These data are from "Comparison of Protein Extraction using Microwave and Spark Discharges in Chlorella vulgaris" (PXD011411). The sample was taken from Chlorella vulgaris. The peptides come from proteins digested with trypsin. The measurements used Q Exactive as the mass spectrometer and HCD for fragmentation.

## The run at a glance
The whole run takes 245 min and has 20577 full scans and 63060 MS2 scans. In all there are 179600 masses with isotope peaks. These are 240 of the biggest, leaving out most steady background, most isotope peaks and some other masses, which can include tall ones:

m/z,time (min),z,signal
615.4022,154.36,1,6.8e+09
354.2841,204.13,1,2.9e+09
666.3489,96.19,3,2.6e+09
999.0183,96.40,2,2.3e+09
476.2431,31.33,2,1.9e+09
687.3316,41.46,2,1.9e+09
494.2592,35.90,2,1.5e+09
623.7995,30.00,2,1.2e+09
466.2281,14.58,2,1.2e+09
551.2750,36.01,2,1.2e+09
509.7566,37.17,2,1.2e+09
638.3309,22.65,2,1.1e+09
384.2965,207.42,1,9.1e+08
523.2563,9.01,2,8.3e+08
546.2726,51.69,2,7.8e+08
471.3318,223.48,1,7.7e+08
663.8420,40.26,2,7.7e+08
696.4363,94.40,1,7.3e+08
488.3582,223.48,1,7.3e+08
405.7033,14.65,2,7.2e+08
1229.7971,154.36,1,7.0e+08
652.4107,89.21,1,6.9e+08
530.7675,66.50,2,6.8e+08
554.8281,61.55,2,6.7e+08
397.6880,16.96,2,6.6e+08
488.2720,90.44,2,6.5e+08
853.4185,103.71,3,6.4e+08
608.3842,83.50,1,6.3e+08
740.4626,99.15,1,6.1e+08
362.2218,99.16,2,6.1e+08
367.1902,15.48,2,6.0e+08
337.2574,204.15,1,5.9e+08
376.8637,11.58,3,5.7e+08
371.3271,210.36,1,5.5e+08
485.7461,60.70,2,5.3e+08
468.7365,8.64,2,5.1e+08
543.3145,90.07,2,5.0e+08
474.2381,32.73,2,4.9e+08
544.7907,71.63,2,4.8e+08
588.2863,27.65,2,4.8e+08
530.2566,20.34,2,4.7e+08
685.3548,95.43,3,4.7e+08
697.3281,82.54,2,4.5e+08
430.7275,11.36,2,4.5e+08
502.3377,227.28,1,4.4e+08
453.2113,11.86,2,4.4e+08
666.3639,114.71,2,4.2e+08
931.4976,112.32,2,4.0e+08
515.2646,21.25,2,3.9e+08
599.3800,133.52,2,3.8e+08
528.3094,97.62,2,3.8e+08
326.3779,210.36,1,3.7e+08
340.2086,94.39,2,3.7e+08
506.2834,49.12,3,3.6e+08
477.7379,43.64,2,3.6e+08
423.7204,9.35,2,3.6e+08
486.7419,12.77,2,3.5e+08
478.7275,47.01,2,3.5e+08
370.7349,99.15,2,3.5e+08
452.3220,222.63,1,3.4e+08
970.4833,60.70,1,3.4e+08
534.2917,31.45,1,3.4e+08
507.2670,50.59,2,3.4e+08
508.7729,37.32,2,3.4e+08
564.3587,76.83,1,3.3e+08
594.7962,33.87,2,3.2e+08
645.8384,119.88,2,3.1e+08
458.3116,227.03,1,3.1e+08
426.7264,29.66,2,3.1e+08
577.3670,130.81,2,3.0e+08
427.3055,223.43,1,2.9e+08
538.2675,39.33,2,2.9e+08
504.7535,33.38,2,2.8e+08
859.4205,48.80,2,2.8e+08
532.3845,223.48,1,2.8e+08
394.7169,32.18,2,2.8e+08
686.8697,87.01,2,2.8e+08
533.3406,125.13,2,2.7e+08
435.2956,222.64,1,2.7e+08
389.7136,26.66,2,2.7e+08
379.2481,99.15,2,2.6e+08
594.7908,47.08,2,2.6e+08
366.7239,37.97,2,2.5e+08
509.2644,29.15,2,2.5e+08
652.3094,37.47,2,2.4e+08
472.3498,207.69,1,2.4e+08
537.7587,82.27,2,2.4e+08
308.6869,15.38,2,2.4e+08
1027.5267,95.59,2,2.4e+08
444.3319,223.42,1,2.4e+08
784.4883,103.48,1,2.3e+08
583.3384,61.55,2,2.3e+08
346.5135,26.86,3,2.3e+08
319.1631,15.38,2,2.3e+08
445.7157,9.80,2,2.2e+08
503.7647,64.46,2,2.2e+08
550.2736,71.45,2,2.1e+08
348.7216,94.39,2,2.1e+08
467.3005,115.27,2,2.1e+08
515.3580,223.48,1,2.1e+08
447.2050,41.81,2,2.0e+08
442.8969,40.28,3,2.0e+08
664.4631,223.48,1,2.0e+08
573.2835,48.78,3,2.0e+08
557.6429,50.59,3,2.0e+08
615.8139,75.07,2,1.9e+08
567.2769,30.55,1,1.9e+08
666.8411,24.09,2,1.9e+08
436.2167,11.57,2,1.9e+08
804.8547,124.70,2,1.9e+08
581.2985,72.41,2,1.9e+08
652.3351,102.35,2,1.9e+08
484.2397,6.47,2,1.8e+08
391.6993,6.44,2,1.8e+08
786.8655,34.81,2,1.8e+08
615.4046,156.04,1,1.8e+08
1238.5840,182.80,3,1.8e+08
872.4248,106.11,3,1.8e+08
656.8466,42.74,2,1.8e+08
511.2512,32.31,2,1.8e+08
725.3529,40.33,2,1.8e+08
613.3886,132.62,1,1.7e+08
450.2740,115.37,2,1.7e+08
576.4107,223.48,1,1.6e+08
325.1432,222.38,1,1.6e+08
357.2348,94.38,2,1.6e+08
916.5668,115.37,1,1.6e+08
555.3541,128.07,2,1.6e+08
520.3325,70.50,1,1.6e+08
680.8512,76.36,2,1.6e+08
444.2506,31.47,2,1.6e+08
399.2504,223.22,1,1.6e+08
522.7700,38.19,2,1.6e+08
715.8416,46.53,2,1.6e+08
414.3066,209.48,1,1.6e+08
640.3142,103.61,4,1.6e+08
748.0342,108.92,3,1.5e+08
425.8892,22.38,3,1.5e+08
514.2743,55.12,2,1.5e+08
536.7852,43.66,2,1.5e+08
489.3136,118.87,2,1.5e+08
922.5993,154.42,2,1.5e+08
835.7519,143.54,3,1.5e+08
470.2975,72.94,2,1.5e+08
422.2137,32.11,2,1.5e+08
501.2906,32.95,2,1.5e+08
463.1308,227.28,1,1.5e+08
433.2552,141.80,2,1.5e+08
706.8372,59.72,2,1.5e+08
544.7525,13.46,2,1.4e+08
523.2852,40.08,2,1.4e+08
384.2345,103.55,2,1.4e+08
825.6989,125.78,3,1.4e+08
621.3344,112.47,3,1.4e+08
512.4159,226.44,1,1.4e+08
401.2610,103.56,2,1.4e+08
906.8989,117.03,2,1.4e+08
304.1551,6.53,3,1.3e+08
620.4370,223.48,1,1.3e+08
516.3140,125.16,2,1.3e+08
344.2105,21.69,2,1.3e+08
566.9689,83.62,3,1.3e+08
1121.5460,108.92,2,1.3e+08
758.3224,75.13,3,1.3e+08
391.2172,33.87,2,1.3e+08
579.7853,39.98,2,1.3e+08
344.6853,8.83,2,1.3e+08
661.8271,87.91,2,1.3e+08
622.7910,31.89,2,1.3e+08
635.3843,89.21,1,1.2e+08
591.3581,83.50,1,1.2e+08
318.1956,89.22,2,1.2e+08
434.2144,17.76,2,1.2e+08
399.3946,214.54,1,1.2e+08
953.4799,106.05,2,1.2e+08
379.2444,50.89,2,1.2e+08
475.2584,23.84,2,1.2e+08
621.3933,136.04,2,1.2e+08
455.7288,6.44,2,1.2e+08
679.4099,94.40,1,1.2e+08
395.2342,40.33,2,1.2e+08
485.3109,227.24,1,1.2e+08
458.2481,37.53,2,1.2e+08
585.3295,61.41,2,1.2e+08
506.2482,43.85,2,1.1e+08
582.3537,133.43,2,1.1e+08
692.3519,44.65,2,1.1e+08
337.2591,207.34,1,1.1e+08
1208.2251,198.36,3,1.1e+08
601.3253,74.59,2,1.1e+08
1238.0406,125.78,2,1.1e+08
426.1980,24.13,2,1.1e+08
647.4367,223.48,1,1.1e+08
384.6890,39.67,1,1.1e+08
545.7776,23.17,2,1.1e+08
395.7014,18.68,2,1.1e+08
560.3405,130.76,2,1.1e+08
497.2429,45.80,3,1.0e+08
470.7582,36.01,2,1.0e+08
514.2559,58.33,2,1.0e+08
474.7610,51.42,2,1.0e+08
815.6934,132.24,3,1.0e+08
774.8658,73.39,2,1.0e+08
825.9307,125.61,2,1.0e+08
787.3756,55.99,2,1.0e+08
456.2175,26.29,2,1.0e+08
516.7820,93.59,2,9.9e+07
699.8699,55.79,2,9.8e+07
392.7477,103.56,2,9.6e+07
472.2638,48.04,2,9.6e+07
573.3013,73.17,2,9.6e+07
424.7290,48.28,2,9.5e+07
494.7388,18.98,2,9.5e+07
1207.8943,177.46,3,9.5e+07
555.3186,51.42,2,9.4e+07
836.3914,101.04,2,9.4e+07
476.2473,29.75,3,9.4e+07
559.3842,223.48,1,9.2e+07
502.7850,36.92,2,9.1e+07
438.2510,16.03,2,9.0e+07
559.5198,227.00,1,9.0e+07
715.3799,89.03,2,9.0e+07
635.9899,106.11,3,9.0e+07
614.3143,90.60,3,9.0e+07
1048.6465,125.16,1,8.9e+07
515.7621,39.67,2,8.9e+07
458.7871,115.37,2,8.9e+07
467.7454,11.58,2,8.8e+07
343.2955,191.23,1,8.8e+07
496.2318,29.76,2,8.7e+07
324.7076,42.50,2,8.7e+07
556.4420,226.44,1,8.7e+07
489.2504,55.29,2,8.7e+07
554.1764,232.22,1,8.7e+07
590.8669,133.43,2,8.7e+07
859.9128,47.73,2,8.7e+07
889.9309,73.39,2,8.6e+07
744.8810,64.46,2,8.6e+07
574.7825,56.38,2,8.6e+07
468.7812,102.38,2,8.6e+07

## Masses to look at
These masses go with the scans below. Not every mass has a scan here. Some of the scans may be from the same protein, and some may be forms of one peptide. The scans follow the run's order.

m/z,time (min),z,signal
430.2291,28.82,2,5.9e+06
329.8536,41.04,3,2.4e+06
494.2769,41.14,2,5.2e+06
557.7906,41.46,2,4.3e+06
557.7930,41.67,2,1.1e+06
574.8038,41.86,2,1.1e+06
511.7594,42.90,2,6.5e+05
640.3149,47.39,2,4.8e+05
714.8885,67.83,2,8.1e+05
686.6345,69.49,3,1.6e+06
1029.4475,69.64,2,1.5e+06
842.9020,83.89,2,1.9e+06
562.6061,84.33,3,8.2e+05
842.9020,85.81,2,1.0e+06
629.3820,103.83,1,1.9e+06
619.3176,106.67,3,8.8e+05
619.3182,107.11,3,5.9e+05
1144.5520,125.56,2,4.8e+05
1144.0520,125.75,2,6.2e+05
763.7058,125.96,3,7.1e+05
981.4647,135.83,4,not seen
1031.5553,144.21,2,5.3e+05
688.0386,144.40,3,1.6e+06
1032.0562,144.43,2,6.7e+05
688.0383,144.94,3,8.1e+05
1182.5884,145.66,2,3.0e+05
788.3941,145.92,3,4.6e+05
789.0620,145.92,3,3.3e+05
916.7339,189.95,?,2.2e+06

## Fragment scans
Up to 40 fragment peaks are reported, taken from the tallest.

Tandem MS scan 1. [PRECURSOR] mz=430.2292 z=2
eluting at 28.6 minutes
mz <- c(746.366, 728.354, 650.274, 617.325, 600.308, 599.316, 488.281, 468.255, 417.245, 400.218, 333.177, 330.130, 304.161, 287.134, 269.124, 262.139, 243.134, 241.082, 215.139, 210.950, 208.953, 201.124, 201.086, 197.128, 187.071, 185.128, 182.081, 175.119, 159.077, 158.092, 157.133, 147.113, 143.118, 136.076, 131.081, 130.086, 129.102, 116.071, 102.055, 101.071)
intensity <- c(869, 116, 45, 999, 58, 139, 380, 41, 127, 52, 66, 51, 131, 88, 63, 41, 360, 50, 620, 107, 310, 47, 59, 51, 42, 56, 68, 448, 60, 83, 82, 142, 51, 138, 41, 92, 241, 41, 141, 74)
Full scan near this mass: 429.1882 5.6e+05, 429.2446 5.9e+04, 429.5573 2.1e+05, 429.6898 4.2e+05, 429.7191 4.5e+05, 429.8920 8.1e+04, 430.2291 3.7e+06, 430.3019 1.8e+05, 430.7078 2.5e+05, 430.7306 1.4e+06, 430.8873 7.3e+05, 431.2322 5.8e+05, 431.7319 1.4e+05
Top hit: IEEALER
Probability correct: 99%
Ion assignments:
- imm(E), 102.055
- internal-AL-28, 157.133
- y(1)-17, 158.092
- y(1), 175.119
- internal-AL, 185.128
- internal-EA, 201.086
- a(2), 215.139
- b(2), 243.134
- y(2)-17, 287.134
- y(2), 304.161
- internal-EEA, 330.130
- y(3)-17, 400.218
- y(3), 417.245
- y(4), 488.281
- y(5)-18, 599.316
- y(5), 617.325
- y(6)-18, 728.354
- y(6), 746.366

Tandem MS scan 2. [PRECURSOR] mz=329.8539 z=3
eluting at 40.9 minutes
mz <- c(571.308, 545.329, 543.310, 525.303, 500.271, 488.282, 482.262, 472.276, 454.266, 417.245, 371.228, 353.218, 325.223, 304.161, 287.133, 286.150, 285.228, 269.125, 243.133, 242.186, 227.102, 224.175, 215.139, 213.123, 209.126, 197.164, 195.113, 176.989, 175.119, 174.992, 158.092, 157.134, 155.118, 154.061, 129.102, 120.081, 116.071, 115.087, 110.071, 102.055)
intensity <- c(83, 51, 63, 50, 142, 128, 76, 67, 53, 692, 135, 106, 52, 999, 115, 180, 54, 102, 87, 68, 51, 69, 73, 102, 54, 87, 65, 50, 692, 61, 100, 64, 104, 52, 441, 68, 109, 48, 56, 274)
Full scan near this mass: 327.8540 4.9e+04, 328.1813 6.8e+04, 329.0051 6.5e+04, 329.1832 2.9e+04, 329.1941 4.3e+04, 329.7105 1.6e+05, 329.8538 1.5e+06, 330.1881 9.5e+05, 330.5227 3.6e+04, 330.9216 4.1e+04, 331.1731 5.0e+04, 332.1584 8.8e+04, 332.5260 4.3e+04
Compared with scan 1, this peptide measures about 128.10 Da heavier. Shared peaks include that scan's y(1), y(2), y(3) and y(4). Shifted by that mass: that scan's b(2) to 371.228 (b(3) here).
Top hit: KIEEALER
Probability correct: 99%
Ion assignments:
- imm(E), 102.055
- y(1)-17, 158.092
- y(1), 175.119
- y(3)^2, 209.126
- internal-IE-28, 215.139
- b(2)-18, 224.175
- b(2), 242.186
- internal-IE, 243.133
- y(2)-18, 286.150
- y(2)-17, 287.133
- y(2), 304.161
- b(3)-18, 353.218
- b(3), 371.228
- y(3), 417.245
- a(4), 472.276
- b(4)-18, 482.262
- y(4), 488.282
- b(4), 500.271
- a(5), 543.310
- b(5), 571.308

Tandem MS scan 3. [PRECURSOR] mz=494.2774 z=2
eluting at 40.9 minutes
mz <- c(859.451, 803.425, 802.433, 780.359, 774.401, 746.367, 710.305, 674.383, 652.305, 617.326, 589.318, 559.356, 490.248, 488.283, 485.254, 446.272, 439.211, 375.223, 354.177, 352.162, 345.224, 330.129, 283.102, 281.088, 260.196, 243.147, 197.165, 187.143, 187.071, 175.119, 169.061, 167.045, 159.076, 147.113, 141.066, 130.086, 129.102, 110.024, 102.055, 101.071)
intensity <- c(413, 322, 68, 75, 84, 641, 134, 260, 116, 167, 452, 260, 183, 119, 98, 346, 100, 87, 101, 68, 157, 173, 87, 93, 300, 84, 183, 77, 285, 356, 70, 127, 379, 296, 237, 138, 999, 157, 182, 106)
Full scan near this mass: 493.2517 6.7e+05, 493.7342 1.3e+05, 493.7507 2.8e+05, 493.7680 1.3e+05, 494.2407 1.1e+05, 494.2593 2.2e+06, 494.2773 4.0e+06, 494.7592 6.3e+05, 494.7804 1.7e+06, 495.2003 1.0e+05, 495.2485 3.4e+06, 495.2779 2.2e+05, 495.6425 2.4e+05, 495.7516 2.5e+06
Relative to scan 1, this peptide measures about 128.10 Da heavier. Shared peaks include that scan's y(1), y(4), y(5) and y(6).
Top hit: KIEEALER
Probability correct: 99%
Ion assignments:
- imm(E), 102.055
- y(1), 175.119
- y(4), 488.283
- y(5), 617.326
- y(6), 746.367
- y(7), 859.451
Another precursor seems to contribute: QGGGVVDDIK (2+, m/z 494.26): y(1) 147.113, y(2) 260.196, y(3) 375.223, y(4) 490.248, y(5) 589.318, y(8) 802.433

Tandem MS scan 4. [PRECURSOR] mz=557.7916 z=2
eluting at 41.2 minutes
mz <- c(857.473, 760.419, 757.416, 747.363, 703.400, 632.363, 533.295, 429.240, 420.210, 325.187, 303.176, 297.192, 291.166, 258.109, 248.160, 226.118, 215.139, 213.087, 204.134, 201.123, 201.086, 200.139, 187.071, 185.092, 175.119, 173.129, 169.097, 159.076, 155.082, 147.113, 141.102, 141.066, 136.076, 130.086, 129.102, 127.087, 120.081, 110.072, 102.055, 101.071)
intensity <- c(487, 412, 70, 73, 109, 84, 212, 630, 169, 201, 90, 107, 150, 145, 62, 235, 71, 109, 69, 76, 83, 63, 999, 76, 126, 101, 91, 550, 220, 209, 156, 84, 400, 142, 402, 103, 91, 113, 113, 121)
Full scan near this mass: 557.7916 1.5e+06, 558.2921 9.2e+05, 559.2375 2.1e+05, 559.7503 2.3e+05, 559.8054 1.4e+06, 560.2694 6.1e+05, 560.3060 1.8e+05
Top hit: DAAPGAVIEGSK
Probability correct: 99%
Ion assignments:
- imm(E), 102.055
- internal-PG-28, 127.087
- y(1)-18, 129.102
- y(1)-17, 130.086
- internal-AP-28, 141.102
- y(1), 147.113
- internal-PG, 155.082
- a(2), 159.076
- internal-AP, 169.097
- b(2), 187.071
- internal-APG, 226.118
- b(3), 258.109
- y(3), 291.166
- internal-PGAV, 325.187
- y(4), 420.210
- y(9)^2, 429.240
- y(5), 533.295
- y(6), 632.363
- y(7), 703.400
- y(8), 760.419
- y(9), 857.473

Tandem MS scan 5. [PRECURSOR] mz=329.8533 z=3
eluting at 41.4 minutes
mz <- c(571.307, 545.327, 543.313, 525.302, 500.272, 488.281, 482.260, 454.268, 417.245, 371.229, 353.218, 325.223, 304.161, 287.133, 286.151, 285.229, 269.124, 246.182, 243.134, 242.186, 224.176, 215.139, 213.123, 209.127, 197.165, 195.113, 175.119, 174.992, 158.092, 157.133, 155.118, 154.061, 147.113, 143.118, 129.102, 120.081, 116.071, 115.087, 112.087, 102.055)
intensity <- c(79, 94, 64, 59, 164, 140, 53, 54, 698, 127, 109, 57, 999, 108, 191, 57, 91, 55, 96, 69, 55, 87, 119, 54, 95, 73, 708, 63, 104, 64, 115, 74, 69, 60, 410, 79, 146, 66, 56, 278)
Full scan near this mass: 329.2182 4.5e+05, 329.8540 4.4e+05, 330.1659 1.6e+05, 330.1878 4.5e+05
Same precursor as scan 2. Shared peaks include scan 2's b(3), b(4), b(5), y(1), y(2), y(3), y(3)^2 and y(4).
Top hit: KIEEALER
Probability correct: 99%
Ion assignments:
- imm(E), 102.055
- imm(R-17), 112.087
- y(1)-17, 158.092
- y(1), 175.119
- y(3)^2, 209.127
- internal-IE-28, 215.139
- b(2)-18, 224.176
- b(2), 242.186
- internal-IE, 243.134
- y(2)-18, 286.151
- y(2)-17, 287.133
- y(2), 304.161
- b(3)-18, 353.218
- b(3), 371.229
- y(3), 417.245
- b(4)-18, 482.260
- y(4), 488.281
- b(4), 500.272
- a(5), 543.313
- b(5), 571.307

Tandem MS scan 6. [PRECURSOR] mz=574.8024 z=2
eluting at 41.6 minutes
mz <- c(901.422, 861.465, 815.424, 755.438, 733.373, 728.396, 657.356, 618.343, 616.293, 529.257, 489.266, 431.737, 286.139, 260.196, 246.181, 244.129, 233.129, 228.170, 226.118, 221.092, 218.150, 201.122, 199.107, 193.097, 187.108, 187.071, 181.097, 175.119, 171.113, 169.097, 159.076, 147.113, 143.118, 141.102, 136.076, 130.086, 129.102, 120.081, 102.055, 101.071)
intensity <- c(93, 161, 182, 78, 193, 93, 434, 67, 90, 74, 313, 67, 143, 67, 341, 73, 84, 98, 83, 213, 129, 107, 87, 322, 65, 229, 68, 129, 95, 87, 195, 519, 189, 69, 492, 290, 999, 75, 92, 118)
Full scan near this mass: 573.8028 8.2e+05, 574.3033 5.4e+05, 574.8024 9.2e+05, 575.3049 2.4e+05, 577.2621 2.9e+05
Top hit: GYLSAPAPSASK
Probability correct: 98%
Ion assignments:
- y(1)-18, 129.102
- y(1)-17, 130.086
- imm(Y), 136.076
- y(1), 147.113
- a(2), 193.097
- b(2), 221.092
- y(5), 489.266
- y(7), 657.356
- y(8), 728.396
- y(9), 815.424
Another precursor seems to contribute: DAVKDVASDVK (2+, m/z 573.80): b(2) 187.071, y(2) 246.181, b(3) 286.139, y(6) 618.343, y(7) 733.373, y(8) 861.465, b(9) 901.422

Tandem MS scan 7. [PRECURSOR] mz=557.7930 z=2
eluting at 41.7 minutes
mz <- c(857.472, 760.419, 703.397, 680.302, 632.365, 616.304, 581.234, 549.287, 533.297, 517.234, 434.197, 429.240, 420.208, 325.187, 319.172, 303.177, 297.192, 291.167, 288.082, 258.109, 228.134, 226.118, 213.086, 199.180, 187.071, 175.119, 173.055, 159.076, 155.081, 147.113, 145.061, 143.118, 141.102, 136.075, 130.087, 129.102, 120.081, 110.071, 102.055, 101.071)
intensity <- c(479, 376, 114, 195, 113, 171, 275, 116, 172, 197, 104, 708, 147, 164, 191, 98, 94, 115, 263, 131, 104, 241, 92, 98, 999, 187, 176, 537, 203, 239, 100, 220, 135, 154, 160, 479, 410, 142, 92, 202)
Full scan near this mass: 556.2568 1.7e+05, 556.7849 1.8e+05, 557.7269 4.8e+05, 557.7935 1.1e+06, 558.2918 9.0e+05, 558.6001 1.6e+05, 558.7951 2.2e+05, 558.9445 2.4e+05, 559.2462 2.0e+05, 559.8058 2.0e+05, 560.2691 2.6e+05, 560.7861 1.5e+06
Same precursor as scan 4. Recurring here: scan 4's y(3), y(4), y(5), y(6), y(7), y(8), y(9) and y(9)^2.
Top hit: DAAPGAVIEGSK
Probability correct: 99%
Ion assignments:
- imm(E), 102.055
- y(1)-18, 129.102
- y(1)-17, 130.087
- internal-GS, 145.061
- y(1), 147.113
- internal-PG, 155.081
- a(2), 159.076
- b(2), 187.071
- internal-APG, 226.118
- internal-GAV, 228.134
- b(3), 258.109
- y(3), 291.167
- internal-PGAV, 325.187
- y(4), 420.208
- y(9)^2, 429.240
- y(5), 533.297
- y(6), 632.365
- y(7), 703.397
- y(8), 760.419
- y(9), 857.472

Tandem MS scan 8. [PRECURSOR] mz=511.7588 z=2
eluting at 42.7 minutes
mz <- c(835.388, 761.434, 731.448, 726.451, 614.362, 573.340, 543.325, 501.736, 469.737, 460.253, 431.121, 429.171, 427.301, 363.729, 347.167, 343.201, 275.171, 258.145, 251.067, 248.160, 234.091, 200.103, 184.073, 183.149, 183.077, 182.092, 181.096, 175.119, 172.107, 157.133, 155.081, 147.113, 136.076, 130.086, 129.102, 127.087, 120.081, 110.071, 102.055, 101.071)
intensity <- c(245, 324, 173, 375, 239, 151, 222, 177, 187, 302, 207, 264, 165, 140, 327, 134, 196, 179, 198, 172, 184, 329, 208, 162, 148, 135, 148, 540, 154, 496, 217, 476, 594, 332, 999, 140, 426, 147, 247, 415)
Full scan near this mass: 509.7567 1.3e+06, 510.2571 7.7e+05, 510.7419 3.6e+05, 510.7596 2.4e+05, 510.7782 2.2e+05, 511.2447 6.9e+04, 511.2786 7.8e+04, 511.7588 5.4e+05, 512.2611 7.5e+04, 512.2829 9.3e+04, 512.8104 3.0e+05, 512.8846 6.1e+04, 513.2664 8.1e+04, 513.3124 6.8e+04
Top hit: C(+57.02)TFATVAPR
Probability correct: 98%
Ion assignments:
- imm(F), 120.081
- y(1), 175.119
- a(2), 234.091
- y(5), 543.325
- y(6), 614.362
- y(7), 761.434

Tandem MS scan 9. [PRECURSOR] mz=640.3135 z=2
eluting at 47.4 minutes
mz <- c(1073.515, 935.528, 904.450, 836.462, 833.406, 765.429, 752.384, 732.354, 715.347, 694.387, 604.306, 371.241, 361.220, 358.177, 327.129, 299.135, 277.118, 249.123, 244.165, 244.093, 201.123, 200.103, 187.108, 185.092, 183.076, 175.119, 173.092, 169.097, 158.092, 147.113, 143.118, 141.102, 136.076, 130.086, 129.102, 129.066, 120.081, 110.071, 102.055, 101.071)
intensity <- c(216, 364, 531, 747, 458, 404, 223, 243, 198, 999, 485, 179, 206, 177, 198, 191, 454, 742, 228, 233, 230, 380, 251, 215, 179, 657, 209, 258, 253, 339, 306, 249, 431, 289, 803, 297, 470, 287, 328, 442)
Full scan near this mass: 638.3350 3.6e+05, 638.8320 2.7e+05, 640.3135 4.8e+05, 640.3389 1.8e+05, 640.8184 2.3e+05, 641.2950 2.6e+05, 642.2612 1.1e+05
Top hit: EFVATQGADSVR
Probability correct: 90%
Ion assignments:
- imm(Q), 101.071
- a(1), 102.055
- imm(F), 120.081
- y(1)-17, 158.092
- y(1), 175.119
- internal-GAD, 244.093
- a(2), 249.123
- b(2), 277.118
- b(3)-18, 358.177
- y(3), 361.220
- y(6), 604.306
- b(7)-18, 715.347
- y(7), 732.354
- y(8), 833.406
- y(9), 904.450

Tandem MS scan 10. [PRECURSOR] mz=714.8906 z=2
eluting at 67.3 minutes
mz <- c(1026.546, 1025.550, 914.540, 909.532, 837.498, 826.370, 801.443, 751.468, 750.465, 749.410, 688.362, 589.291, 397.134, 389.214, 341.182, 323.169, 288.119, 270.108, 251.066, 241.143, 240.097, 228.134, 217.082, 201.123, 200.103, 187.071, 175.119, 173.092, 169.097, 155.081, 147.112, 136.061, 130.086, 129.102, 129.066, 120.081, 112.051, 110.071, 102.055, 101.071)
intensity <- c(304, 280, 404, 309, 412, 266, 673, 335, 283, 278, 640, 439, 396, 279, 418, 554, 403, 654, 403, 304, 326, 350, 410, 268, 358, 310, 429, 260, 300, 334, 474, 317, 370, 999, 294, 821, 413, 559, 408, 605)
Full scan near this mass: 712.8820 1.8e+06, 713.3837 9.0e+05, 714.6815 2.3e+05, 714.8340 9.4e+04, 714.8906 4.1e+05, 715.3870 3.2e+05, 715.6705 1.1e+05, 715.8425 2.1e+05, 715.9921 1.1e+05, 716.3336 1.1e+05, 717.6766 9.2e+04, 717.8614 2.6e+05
Top hit: EGTVQLIVAENQK
Probability correct: 99%
Ion assignments:
- imm(Q), 101.071
- a(1), 102.055
- y(1)-18, 129.102
- y(1)-17, 130.086
- y(1), 147.112
- b(2), 187.071
- b(3)-18, 270.108
- b(3), 288.119
- y(3), 389.214
- y(5), 589.291
- y(6), 688.362
- y(7), 801.443

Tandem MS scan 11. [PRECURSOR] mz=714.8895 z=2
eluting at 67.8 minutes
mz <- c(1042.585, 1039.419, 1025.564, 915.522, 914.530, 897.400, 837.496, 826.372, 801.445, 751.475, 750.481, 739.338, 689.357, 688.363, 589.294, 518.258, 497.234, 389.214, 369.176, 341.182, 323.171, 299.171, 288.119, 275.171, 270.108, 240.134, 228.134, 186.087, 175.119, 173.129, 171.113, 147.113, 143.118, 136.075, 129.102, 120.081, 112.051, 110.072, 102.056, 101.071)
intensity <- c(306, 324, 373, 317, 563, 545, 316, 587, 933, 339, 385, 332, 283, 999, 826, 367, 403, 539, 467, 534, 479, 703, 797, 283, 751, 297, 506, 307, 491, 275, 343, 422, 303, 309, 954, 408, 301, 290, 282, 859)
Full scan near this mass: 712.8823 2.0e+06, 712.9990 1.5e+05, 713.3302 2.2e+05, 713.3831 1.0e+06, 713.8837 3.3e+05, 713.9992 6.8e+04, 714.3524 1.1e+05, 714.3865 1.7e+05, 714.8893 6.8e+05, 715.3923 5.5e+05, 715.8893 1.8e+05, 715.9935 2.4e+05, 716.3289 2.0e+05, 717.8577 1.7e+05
Same precursor as scan 10. Shared peaks include that scan's b(3), y(1), y(3), y(5), y(6) and y(7).
Top hit: EGTVQLIVAENQK
Probability correct: 99%
Ion assignments:
- imm(Q), 101.071
- a(1), 102.056
- y(1)-18, 129.102
- internal-VA-28, 143.118
- y(1), 147.113
- internal-VA, 171.113
- internal-VQ, 228.134
- b(3)-18, 270.108
- y(2), 275.171
- b(3), 288.119
- b(4)-18, 369.176
- y(3), 389.214
- b(5)-18, 497.234
- y(4), 518.258
- y(5), 589.294
- y(6), 688.363
- y(7), 801.445
- y(8), 914.530
- y(9)-17, 1025.564
- y(9), 1042.585

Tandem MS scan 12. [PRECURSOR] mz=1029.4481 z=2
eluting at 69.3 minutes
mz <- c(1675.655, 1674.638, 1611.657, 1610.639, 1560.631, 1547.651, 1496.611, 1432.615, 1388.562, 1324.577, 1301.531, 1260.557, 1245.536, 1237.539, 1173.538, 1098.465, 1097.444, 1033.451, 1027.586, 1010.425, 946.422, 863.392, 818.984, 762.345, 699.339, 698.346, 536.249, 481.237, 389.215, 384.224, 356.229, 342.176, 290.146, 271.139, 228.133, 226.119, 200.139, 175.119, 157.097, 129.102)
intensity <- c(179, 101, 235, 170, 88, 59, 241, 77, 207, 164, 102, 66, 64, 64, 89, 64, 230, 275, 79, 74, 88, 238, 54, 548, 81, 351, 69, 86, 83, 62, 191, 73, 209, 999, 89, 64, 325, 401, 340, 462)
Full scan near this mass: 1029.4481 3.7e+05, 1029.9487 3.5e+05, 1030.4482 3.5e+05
Top hit: GVNINGDSGFSM(+15.99)TPEM(+15.99)VDR
Probability correct: 99%
Ion assignments:
- a(2), 129.102
- b(2), 157.097
- y(1), 175.119
- internal-NI-28, 200.139
- internal-NI, 228.133
- b(3), 271.139
- y(2), 290.146
- internal-NIN, 342.176
- a(4), 356.229
- b(4), 384.224
- y(3), 389.215
- b(5)-17, 481.237
- y(4), 536.249
- y(6)-64, 698.346
- y(6), 762.345
- y(7), 863.392
- y(8)-64, 946.422
- y(8), 1010.425
- y(12)-64, 1324.577
- y(14), 1560.631

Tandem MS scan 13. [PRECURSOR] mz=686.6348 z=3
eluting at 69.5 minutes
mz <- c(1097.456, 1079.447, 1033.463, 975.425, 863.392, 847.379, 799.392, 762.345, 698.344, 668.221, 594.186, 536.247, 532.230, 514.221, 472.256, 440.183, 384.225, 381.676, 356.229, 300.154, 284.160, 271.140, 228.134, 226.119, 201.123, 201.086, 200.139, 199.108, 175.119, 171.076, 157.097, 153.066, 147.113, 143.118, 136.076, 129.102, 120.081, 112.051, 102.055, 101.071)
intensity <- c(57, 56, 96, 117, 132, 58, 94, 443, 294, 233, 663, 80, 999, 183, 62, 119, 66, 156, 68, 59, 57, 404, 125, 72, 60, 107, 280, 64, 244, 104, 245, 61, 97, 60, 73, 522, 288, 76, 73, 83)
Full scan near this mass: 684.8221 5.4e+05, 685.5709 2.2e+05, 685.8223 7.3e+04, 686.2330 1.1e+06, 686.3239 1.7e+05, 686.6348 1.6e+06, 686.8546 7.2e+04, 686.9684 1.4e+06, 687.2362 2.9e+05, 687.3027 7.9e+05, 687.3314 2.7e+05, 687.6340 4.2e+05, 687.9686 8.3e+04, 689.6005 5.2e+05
The same neutral mass as scan 12, in a different charge state and at about the same time. The peaks in common include that scan's b(2), b(3), b(4), y(1), y(4), y(6) and y(7).
Top hit: GVNINGDSGFSM(+15.99)TPEM(+15.99)VDR
Probability correct: 90%
Ion assignments:
- imm(E), 102.055
- imm(F), 120.081
- a(2), 129.102
- b(2), 157.097
- y(1), 175.119
- b(3), 271.140
- a(4), 356.229
- y(6)^2, 381.676
- b(4), 384.225
- y(4), 536.247
- y(6)-64, 698.344
- y(6), 762.345
- y(7)-64, 799.392
- y(7), 863.392
- y(9)-64, 1033.463
- y(9)-18, 1079.447
- y(9), 1097.456

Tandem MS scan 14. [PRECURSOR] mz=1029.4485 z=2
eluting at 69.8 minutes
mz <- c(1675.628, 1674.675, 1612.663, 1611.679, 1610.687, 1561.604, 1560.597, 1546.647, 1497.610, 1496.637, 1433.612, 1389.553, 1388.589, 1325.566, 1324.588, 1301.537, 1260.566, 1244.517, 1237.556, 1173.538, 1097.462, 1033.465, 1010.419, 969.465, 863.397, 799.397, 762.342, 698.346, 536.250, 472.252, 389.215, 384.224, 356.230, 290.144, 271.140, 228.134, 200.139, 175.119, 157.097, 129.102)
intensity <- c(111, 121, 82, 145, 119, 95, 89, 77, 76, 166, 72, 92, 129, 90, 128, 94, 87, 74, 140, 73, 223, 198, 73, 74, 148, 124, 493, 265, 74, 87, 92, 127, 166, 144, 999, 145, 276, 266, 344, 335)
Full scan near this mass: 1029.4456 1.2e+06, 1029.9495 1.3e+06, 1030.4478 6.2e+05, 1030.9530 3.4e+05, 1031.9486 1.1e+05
The same neutral mass as scan 13, at another charge and at about the same time. Shared peaks include that scan's b(2), b(3), b(4), y(1), y(4), y(6), y(7) and y(9).
Top hit: GVNINGDSGFSM(+15.99)TPEM(+15.99)VDR
Probability correct: 99%
Ion assignments:
- a(2), 129.102
- b(2), 157.097
- y(1), 175.119
- internal-NI-28, 200.139
- internal-NI, 228.134
- b(3), 271.140
- y(2), 290.144
- a(4), 356.230
- b(4), 384.224
- y(3), 389.215
- y(4)-64, 472.252
- y(4), 536.250
- y(6)-64, 698.346
- y(6), 762.342
- y(7)-64, 799.397
- y(7), 863.397
- y(8), 1010.419
- y(9)-64, 1033.465
- y(9), 1097.462
- y(11)-64, 1237.556
- y(10), 1244.517
- y(11), 1301.537
- y(12)-64, 1324.588
- y(12), 1388.589
- y(14)-64, 1496.637
- y(15), 1674.675

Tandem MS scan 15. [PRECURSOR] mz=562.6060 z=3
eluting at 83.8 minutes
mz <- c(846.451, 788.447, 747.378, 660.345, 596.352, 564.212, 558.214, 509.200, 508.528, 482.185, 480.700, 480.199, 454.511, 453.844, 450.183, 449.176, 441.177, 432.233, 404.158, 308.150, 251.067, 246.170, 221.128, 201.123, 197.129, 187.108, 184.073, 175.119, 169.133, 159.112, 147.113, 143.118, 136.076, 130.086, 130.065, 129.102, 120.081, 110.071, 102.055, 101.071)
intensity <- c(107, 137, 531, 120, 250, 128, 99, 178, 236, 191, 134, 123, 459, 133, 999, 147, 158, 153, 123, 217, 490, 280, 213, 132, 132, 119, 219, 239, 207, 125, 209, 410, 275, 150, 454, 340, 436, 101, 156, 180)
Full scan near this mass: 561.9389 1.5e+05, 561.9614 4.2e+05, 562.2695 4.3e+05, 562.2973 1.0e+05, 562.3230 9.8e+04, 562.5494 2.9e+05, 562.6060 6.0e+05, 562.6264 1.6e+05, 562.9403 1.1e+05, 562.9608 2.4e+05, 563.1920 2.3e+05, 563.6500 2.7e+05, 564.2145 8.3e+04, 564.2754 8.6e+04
Top hit: TFM(+15.99)STGTPVSVEAWR isolated at M+1
Probability correct: 85%
Alternative assignments: another sequence or form - 15%
Ion assignments:
- imm(E), 102.055
- imm(F), 120.081
- y(1), 175.119
- a(2), 221.128
- y(3), 432.233
- y(5), 660.345
- y(6), 747.378
- y(7), 846.451

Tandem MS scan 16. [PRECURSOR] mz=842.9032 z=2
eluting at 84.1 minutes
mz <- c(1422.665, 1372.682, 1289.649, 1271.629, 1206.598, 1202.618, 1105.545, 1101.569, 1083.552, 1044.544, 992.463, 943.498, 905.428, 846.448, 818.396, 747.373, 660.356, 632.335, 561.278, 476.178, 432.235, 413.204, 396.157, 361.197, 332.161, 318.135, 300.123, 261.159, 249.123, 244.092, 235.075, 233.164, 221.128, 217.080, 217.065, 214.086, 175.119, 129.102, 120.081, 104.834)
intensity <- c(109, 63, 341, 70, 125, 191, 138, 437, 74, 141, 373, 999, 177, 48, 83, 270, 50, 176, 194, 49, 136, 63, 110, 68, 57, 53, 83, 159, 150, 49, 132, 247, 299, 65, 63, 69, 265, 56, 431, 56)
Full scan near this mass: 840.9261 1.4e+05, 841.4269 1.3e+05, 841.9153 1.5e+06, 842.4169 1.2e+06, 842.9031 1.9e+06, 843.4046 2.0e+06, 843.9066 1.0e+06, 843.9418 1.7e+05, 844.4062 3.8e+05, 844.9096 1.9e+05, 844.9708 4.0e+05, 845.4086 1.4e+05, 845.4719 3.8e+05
Top hit: TFM(+15.99)STGTPVSVEAWR
Probability correct: 99%
Ion assignments:
- imm(F), 120.081
- y(1), 175.119
- internal-M(+15.99)S-18, 217.065
- a(2), 221.128
- internal-M(+15.99)S, 235.075
- b(2), 249.123
- b(3)-64, 332.161
- y(2), 361.197
- b(3), 396.157
- y(3), 432.235
- y(4), 561.278
- y(6), 747.373
- y(7), 846.448
- y(8), 943.498
- y(9), 1044.544
- y(10)-18, 1083.552
- y(10), 1101.569
- y(11), 1202.618
- y(12)-18, 1271.629
- y(12), 1289.649
- y(13)-64, 1372.682
Another precursor seems to contribute: FLSETLSSADAATVDR (2+, m/z 841.92): b(2) 261.159, y(6) 632.335, y(8) 818.396, y(9) 905.428, y(10) 992.463, y(11) 1105.545, y(12) 1206.598, y(14) 1422.665

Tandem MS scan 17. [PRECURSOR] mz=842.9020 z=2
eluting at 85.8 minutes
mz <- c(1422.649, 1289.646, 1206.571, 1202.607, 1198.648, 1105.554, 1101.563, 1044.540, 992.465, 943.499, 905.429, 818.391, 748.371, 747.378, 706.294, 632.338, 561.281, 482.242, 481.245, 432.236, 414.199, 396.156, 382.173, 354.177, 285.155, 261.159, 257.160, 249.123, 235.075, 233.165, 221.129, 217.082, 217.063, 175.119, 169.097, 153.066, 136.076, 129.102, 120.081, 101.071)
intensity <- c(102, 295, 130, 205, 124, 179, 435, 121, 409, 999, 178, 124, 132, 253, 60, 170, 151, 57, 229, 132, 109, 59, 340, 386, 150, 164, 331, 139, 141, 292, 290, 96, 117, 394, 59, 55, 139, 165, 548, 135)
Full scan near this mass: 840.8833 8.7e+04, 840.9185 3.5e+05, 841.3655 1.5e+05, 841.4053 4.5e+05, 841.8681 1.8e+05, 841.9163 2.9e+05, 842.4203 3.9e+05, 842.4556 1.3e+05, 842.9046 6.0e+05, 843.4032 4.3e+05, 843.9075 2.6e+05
The same precursor as scan 16, but 2 min later. The peaks in common include that scan's y(3), y(4), y(6), y(8), y(9), y(10), y(11) and y(12).
Top hit: TFM(+15.99)STGTPVSVEAWR
Probability correct: 99%
Ion assignments:
- imm(F), 120.081
- y(1), 175.119
- internal-M(+15.99)S-18, 217.063
- a(2), 221.129
- internal-M(+15.99)S, 235.075
- b(2), 249.123
- b(3), 396.156
- y(3), 432.236
- y(4), 561.281
- y(6), 747.378
- y(8), 943.499
- y(9), 1044.540
- y(10), 1101.563
- y(11), 1202.607
- y(12), 1289.646

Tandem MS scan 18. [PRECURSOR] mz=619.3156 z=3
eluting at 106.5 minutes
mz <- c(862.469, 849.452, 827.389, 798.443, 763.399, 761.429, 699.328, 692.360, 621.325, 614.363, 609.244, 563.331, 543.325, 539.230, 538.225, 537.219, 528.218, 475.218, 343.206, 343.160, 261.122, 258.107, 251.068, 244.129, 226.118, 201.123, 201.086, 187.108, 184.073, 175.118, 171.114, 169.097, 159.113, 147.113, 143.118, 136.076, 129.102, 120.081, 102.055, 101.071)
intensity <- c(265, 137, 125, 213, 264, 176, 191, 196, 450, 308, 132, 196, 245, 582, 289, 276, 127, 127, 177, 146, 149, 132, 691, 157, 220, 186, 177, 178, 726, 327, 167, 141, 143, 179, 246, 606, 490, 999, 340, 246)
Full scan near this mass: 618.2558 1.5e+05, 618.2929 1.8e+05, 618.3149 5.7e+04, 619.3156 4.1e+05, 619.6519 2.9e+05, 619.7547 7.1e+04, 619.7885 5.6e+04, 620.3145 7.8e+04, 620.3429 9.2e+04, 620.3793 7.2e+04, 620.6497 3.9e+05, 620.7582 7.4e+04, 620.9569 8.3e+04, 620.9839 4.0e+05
Relative to scan 8, this peptide measures about 833.42 Da heavier. Recurring here: scan 8's y(1), y(5), y(6) and y(7).
Top hit: VSGVSAVAYC(+57.02)TFATVAPR
Probability correct: 90%
Ion assignments:
- imm(F), 120.081
- imm(Y), 136.076
- a(2), 159.113
- b(2)-18, 169.097
- y(1), 175.118
- b(2), 187.108
- b(3)-18, 226.118
- b(3), 244.129
- y(3), 343.206
- y(5), 543.325
- y(6), 614.363
- y(7), 761.429
- y(8), 862.469

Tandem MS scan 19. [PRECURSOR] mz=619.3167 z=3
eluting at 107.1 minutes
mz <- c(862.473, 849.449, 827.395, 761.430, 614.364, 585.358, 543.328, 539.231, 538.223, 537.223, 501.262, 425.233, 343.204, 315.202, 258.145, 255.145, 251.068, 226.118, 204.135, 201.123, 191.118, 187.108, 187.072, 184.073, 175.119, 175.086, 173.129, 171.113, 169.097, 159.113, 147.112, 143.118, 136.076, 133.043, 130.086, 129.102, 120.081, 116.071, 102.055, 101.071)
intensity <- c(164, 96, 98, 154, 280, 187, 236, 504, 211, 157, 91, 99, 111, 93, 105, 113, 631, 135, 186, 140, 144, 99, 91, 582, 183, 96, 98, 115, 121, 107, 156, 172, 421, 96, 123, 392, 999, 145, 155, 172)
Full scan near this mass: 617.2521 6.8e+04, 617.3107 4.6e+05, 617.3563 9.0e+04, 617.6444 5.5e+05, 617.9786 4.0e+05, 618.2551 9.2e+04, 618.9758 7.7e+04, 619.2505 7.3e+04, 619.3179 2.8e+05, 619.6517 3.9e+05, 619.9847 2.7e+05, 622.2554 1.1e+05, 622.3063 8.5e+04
The same precursor as scan 18. Recurring here: that scan's b(2), y(1), y(5), y(6), y(7) and y(8).
Top hit: VSGVSAVAYC(+57.02)TFATVAPR
Probability correct: 90%
Ion assignments:
- imm(F), 120.081
- imm(C(cam)), 133.043
- imm(Y), 136.076
- a(2), 159.113
- b(2)-18, 169.097
- y(1), 175.119
- b(2), 187.108
- b(3)-18, 226.118
- y(2)-17, 255.145
- internal-VSA, 258.145
- a(4), 315.202
- b(4), 343.204
- b(6), 501.262
- y(5), 543.328
- y(6), 614.364
- y(7), 761.430
- y(8), 862.473

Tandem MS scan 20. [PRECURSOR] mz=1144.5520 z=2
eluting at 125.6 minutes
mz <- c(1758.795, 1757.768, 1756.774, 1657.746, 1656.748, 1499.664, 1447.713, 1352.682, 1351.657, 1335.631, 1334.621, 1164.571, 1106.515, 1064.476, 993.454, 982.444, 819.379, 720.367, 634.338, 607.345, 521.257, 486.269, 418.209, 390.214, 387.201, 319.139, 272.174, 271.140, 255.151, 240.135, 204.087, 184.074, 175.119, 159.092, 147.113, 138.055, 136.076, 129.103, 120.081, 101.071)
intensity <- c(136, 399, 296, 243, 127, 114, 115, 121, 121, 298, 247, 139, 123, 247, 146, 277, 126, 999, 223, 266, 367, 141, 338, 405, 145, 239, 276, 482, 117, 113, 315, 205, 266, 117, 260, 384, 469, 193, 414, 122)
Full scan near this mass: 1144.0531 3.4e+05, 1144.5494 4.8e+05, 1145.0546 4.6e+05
Top hit: VGNFITGTYLDEEDVLSAESK isolated at M+1
Probability correct: 90%
Ion assignments:
- imm(F), 120.081
- a(2), 129.103
- imm(Y), 136.076
- y(1), 147.113
- b(3), 271.140
- internal-GNF, 319.139
- a(4), 390.214
- b(4), 418.209
- y(5), 521.257
- y(6), 634.338
- y(15)-18^2, 819.379
- y(10), 1106.515
- b(11)-17, 1164.571
- y(12), 1334.621
- y(12) M+1, 1335.631

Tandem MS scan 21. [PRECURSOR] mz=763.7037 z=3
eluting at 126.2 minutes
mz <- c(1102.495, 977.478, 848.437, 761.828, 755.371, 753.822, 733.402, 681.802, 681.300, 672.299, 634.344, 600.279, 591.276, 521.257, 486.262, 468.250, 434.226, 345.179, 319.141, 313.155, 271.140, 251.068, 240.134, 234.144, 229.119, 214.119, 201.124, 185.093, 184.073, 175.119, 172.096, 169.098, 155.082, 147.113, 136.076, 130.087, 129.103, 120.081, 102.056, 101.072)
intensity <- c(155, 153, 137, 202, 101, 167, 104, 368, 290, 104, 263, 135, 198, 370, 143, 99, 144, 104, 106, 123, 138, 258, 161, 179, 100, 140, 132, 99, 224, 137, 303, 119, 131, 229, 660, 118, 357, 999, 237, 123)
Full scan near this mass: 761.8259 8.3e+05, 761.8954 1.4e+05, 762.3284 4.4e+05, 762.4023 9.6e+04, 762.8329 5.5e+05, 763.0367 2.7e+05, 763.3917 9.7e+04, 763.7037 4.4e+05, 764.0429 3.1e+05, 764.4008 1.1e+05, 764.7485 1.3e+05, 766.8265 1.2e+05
Top hit: VGNFITGTYLDEEDVLSAESK isolated at M+2
Probability correct: 85%
Alternative assignments: another sequence or form - 15%
Ion assignments:
- imm(E), 102.056
- imm(F), 120.081
- a(2), 129.103
- y(1)-17, 130.087
- imm(Y), 136.076
- y(1), 147.113
- internal-LS, 201.124
- internal-LD, 229.119
- y(2), 234.144
- b(3), 271.140
- internal-GNF, 319.141
- y(3)-18, 345.179
- y(4), 434.226
- y(5), 521.257
- y(6), 634.344
- y(7), 733.402
- y(8), 848.437
- y(9), 977.478

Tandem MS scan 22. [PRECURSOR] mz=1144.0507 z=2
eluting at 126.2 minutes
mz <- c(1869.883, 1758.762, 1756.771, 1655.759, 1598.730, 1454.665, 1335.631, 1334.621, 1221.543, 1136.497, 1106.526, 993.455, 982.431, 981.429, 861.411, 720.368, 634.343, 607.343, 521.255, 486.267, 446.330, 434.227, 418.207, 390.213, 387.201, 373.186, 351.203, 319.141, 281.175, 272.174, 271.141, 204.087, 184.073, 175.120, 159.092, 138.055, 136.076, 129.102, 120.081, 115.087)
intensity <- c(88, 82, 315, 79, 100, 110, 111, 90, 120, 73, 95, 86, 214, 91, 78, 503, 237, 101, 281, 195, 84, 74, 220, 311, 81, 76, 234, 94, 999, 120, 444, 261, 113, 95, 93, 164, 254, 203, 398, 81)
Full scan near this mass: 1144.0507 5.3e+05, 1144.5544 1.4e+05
Top hit: VGNFITGTYLDEEDVLSAESK
Probability correct: 99%
Ion assignments:
- imm(F), 120.081
- a(2), 129.102
- imm(Y), 136.076
- b(3), 271.141
- internal-GNF, 319.141
- a(4), 390.213
- b(4), 418.207
- y(4), 434.227
- y(5), 521.255
- y(6), 634.343
- y(10), 1106.526
- y(11), 1221.543
- y(12), 1334.621
- y(12) M+1, 1335.631
- y(14), 1598.730
- y(15), 1655.759
- y(17), 1869.883

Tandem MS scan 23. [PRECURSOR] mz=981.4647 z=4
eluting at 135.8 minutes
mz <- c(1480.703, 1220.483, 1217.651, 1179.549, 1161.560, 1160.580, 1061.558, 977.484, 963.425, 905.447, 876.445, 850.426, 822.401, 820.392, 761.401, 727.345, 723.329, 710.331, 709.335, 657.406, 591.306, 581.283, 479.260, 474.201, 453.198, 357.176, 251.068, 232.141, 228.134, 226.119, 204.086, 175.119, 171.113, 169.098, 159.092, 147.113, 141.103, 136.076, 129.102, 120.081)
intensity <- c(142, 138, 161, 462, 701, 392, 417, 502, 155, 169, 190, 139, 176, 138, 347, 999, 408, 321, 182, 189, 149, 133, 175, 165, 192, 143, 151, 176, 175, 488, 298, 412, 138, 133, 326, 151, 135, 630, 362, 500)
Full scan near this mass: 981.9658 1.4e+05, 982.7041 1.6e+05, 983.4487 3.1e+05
Top hit: no peptide assigned

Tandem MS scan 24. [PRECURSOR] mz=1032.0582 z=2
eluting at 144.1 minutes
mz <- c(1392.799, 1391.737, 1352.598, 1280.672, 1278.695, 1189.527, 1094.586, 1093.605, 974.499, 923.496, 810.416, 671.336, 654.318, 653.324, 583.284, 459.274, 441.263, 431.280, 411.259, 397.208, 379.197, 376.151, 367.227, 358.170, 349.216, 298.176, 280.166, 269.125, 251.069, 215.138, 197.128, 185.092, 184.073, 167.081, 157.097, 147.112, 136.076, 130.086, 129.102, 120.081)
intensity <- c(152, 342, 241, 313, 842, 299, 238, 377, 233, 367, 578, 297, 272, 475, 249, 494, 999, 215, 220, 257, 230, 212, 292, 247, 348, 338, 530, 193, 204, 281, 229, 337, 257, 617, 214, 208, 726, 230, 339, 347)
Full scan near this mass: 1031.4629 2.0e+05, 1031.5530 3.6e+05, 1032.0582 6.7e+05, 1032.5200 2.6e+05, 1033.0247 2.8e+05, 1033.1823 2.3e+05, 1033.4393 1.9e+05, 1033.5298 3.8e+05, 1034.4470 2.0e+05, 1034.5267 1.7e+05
Top hit: EIATANAIGQAVLGGLC(+57.02)LYK isolated at M+1
Probability correct: 90%
Ion assignments:
- y(1)-18, 129.102
- y(1)-17, 130.086
- imm(Y), 136.076
- y(1), 147.112
- a(2), 215.138
- internal-ATAN, 358.170
- b(4)-18, 397.208
- y(4), 583.284
- b(7)-18, 653.324
- b(7)-17, 654.318
- b(7), 671.336
- y(7), 810.416
- y(8), 923.496
- y(10), 1093.605
- y(12), 1278.695

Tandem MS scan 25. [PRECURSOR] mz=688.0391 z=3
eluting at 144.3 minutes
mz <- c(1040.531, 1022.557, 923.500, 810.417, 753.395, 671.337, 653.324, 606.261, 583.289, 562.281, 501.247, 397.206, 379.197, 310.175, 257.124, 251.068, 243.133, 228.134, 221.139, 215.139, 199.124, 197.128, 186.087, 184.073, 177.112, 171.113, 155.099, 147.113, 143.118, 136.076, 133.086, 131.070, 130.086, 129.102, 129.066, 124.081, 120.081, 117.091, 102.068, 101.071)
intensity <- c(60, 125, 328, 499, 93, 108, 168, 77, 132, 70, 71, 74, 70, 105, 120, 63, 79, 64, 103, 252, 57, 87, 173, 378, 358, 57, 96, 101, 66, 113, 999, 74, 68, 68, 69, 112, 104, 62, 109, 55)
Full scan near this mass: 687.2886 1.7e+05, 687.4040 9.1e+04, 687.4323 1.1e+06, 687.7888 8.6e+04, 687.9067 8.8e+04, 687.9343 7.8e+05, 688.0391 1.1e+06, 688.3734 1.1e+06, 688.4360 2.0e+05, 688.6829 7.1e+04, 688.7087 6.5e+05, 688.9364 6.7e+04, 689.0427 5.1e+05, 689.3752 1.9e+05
Top hit: EIATANAIGQAVLGGLC(+57.02)LYK
Probability correct: 90%
Ion assignments:
- imm(Q), 101.071
- y(1)-18, 129.102
- y(1)-17, 130.086
- imm(Y), 136.076
- y(1), 147.113
- a(2), 215.139
- internal-LGG, 228.134
- b(2), 243.133
- internal-ANA, 257.124
- y(2), 310.175
- b(4)-18, 397.206
- y(4), 583.289
- b(7)-18, 653.324
- b(7), 671.337
- y(6), 753.395
- y(7), 810.417
- y(8), 923.500
- b(11), 1040.531

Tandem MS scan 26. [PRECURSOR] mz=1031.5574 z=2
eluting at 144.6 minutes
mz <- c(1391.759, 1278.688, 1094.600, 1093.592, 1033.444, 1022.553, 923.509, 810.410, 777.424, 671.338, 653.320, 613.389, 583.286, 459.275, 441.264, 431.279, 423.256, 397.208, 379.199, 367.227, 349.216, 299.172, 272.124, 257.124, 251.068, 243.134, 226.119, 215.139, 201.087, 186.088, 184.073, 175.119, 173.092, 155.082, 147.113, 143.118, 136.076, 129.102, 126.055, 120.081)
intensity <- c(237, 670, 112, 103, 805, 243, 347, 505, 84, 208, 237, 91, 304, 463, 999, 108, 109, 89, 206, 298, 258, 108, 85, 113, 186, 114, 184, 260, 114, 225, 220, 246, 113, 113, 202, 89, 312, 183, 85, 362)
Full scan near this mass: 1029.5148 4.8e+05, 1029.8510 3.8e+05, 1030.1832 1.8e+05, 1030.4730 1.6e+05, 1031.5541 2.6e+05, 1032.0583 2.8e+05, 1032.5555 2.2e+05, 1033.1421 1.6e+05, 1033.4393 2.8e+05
Same neutral mass as scan 25, in a different charge state and at about the same time. Recurring here: scan 25's b(2), b(7), y(1), y(4), y(7) and y(8).
Top hit: EIATANAIGQAVLGGLC(+57.02)LYK
Probability correct: 99%
Ion assignments:
- y(1)-18, 129.102
- imm(Y), 136.076
- y(1), 147.113
- internal-AT-18, 155.082
- internal-AT, 173.092
- a(2), 215.139
- b(2), 243.134
- internal-ANA, 257.124
- b(4)-18, 397.208
- y(3), 423.256
- y(4), 583.286
- b(7)-18, 653.320
- b(7), 671.338
- y(7), 810.410
- y(8), 923.509
- y(9), 1022.553
- y(10), 1093.592
- y(10) M+1, 1094.600
- y(12), 1278.688
- y(13), 1391.759

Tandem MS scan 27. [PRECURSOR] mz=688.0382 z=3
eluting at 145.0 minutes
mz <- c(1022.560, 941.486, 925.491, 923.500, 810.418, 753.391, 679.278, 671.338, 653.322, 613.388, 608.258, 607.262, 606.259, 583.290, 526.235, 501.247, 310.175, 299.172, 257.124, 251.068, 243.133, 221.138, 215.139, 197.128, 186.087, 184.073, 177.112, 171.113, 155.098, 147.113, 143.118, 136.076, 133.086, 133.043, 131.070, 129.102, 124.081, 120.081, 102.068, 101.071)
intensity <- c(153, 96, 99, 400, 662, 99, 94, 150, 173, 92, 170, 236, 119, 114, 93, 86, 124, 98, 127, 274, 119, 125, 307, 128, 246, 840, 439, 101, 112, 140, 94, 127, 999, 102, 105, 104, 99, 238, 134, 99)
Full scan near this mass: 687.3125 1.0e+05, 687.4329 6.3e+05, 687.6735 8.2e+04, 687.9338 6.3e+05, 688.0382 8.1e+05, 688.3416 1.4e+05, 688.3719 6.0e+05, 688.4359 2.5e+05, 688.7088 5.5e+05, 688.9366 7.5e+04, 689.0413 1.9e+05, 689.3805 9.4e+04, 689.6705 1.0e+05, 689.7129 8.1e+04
Same precursor as scan 25. The peaks in common include scan 25's b(2), b(7), y(1), y(2), y(4), y(6), y(7) and y(8).
Top hit: EIATANAIGQAVLGGLC(+57.02)LYK
Probability correct: 90%
Ion assignments:
- imm(Q), 101.071
- y(1)-18, 129.102
- imm(C(cam)), 133.043
- imm(Y), 136.076
- y(1), 147.113
- a(2), 215.139
- b(2), 243.133
- internal-ANA, 257.124
- internal-NAI, 299.172
- y(2), 310.175
- y(4), 583.290
- b(7)-18, 653.322
- b(7), 671.338
- y(6), 753.391
- y(7), 810.418
- y(8), 923.500
- y(9), 1022.560

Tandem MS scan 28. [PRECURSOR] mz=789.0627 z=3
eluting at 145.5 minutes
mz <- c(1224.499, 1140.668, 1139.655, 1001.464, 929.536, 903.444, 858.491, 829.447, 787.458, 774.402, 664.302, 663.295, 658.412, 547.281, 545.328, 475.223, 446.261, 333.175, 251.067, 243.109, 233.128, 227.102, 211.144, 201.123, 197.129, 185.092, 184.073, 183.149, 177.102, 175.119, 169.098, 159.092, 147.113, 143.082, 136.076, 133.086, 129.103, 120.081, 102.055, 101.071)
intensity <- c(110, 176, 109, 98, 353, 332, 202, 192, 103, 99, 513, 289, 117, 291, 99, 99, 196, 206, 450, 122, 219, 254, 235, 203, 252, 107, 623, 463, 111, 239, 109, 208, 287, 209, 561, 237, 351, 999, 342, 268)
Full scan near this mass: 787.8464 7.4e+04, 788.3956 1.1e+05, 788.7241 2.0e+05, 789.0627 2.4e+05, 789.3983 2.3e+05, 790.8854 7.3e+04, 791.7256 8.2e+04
Top hit: GFTGIDDPYEEPLAAELVIDAK isolated at M+2
Probability correct: 90%
Ion assignments:
- imm(E), 102.055
- imm(F), 120.081
- y(1)-18, 129.103
- imm(Y), 136.076
- y(1), 147.113
- a(2), 177.102
- y(2)-17, 201.123
- y(3), 333.175
- y(4), 446.261
- y(5), 545.328
- y(6), 658.412
- y(7), 787.458
- y(15)^2, 829.447
- y(8), 858.491
- y(9), 929.536
- y(11), 1139.655
- y(11) M+1, 1140.668
- b(11), 1224.499

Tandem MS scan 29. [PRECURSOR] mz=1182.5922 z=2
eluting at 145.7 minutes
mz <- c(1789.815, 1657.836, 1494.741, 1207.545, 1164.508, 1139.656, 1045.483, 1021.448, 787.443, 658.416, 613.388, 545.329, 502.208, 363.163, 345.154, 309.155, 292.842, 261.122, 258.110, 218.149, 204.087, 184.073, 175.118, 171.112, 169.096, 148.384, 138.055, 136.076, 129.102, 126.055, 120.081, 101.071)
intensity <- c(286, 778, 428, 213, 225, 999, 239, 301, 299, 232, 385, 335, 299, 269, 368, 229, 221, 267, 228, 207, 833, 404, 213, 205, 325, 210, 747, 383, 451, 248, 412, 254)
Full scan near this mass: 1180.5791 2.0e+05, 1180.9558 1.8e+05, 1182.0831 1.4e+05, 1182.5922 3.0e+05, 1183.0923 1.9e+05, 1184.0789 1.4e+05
Top hit: GFTGIDDPYEEPLAAELVIDAK isolated at M+1
Probability correct: 90%
Ion assignments:
- imm(F), 120.081
- y(1)-18, 129.102
- imm(Y), 136.076
- y(2), 218.149
- b(4)-18, 345.154
- b(4), 363.163
- y(5), 545.329
- y(6), 658.416
- y(7), 787.443
- y(11), 1139.656
- y(15), 1657.836

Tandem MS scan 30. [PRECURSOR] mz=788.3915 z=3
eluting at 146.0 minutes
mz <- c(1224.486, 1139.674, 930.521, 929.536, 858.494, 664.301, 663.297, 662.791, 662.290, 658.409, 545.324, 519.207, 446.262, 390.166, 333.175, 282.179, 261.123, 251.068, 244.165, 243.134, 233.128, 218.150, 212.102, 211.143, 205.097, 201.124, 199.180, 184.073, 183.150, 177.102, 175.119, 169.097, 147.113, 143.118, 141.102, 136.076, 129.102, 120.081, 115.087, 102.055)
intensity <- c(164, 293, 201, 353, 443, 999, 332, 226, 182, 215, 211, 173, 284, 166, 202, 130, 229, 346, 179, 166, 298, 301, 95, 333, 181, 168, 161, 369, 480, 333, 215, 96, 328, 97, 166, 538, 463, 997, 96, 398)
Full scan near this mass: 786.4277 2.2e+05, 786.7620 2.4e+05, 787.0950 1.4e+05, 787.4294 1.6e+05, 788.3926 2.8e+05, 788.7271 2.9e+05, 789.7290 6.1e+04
Top hit: GFTGIDDPYEEPLAAELVIDAK
Probability correct: 90%
Ion assignments:
- imm(E), 102.055
- imm(F), 120.081
- y(1)-18, 129.102
- imm(Y), 136.076
- y(1), 147.113
- a(2), 177.102
- internal-PL-28, 183.150
- y(2)-17, 201.124
- b(2), 205.097
- internal-PL, 211.143
- y(2), 218.150
- internal-PY-28, 233.128
- internal-EL, 243.134
- internal-PY, 261.123
- internal-PLA, 282.179
- y(3), 333.175
- internal-PYE, 390.166
- y(4), 446.262
- internal-PYEE, 519.207
- y(5), 545.324
- y(6), 658.409
- y(8), 858.494
- y(9), 929.536
- y(11), 1139.674
- b(11), 1224.486

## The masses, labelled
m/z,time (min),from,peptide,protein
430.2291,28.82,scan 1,IEEALER,NDI2
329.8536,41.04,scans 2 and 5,KIEEALER,NDI2
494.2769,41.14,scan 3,KIEEALER,NDI2
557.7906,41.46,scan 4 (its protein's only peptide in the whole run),DAAPGAVIEGSK,Casein kinase substrate phosphoprotein PP28 domain-containing protein (A0A9D4YWK9) (rests on one peptide)
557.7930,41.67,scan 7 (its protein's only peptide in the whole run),DAAPGAVIEGSK,Casein kinase substrate phosphoprotein PP28 domain-containing protein (A0A9D4YWK9) (rests on one peptide)
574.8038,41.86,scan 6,GYLSAPAPSASK,Adenylyl-sulfate kinase (A0A9D4TFG7)
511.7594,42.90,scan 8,C(+57.02)TFATVAPR,Uncharacterized protein (A0A9D4TY31)
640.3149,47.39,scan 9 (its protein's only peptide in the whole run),EFVATQGADSVR,Transcription and mRNA export factor ENY2 (A0A9D4TZW5) (rests on one peptide)
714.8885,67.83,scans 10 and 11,EGTVQLIVAENQK,PsbP C-terminal domain-containing protein (A0A9D4TLJ6)
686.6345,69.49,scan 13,GVNINGDSGFSM(+15.99)TPEM(+15.99)VDR,NDI2
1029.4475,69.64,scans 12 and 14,GVNINGDSGFSM(+15.99)TPEM(+15.99)VDR,NDI2
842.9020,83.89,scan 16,TFM(+15.99)STGTPVSVEAWR,Uncharacterized protein (A0A9D4TY31)
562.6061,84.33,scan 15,TFM(+15.99)STGTPVSVEAWR isolated at M+1,Uncharacterized protein (A0A9D4TY31)
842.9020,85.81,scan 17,TFM(+15.99)STGTPVSVEAWR,Uncharacterized protein (A0A9D4TY31)
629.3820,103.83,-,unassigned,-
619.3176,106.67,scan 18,VSGVSAVAYC(+57.02)TFATVAPR,Uncharacterized protein (A0A9D4TY31)
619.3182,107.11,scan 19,VSGVSAVAYC(+57.02)TFATVAPR,Uncharacterized protein (A0A9D4TY31)
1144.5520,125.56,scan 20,VGNFITGTYLDEEDVLSAESK isolated at M+1,PsbP C-terminal domain-containing protein (A0A9D4TLJ6)
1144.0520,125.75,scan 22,VGNFITGTYLDEEDVLSAESK,PsbP C-terminal domain-containing protein (A0A9D4TLJ6)
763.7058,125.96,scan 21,VGNFITGTYLDEEDVLSAESK isolated at M+2,PsbP C-terminal domain-containing protein (A0A9D4TLJ6)
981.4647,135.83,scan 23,unassigned,-
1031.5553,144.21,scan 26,EIATANAIGQAVLGGLC(+57.02)LYK,Uncharacterized protein (A0A9D4TY31)
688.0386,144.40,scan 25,EIATANAIGQAVLGGLC(+57.02)LYK,Uncharacterized protein (A0A9D4TY31)
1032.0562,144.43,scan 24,EIATANAIGQAVLGGLC(+57.02)LYK isolated at M+1,Uncharacterized protein (A0A9D4TY31)
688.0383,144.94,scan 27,EIATANAIGQAVLGGLC(+57.02)LYK,Uncharacterized protein (A0A9D4TY31)
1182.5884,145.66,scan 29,GFTGIDDPYEEPLAAELVIDAK isolated at M+1,Adenylyl-sulfate kinase (A0A9D4TFG7)
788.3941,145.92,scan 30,GFTGIDDPYEEPLAAELVIDAK,Adenylyl-sulfate kinase (A0A9D4TFG7)
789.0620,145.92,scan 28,GFTGIDDPYEEPLAAELVIDAK isolated at M+2,Adenylyl-sulfate kinase (A0A9D4TFG7)
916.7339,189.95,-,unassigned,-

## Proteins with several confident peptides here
- Scans 1, 2, 3, 5, 12, 13 and 14: 3 peptides of Ammonium transporter (NDI2, A0A7G4RNI2). These scans cover residues 502-528 of its 538 residues.
- Scans 6, 28, 29 and 30: 2 peptides of Adenylyl-sulfate kinase (D9Q98_009626, A0A9D4TFG7). These scans cover residues 203-224 and 248-259 of its 263 residues.
- Scans 8, 15, 16, 17, 18, 19, 24, 25, 26 and 27: 4 peptides of Uncharacterized protein (D9Q98_000047, A0A9D4TY31). These scans cover residues 13-30, 35-49 and 106-125 of its 131 residues.
- Scans 10, 11, 20, 21 and 22: 2 peptides of PsbP C-terminal domain-containing protein (D9Q98_007527, A0A9D4TLJ6). These scans cover residues 160-172 and 194-214 of its 277 residues.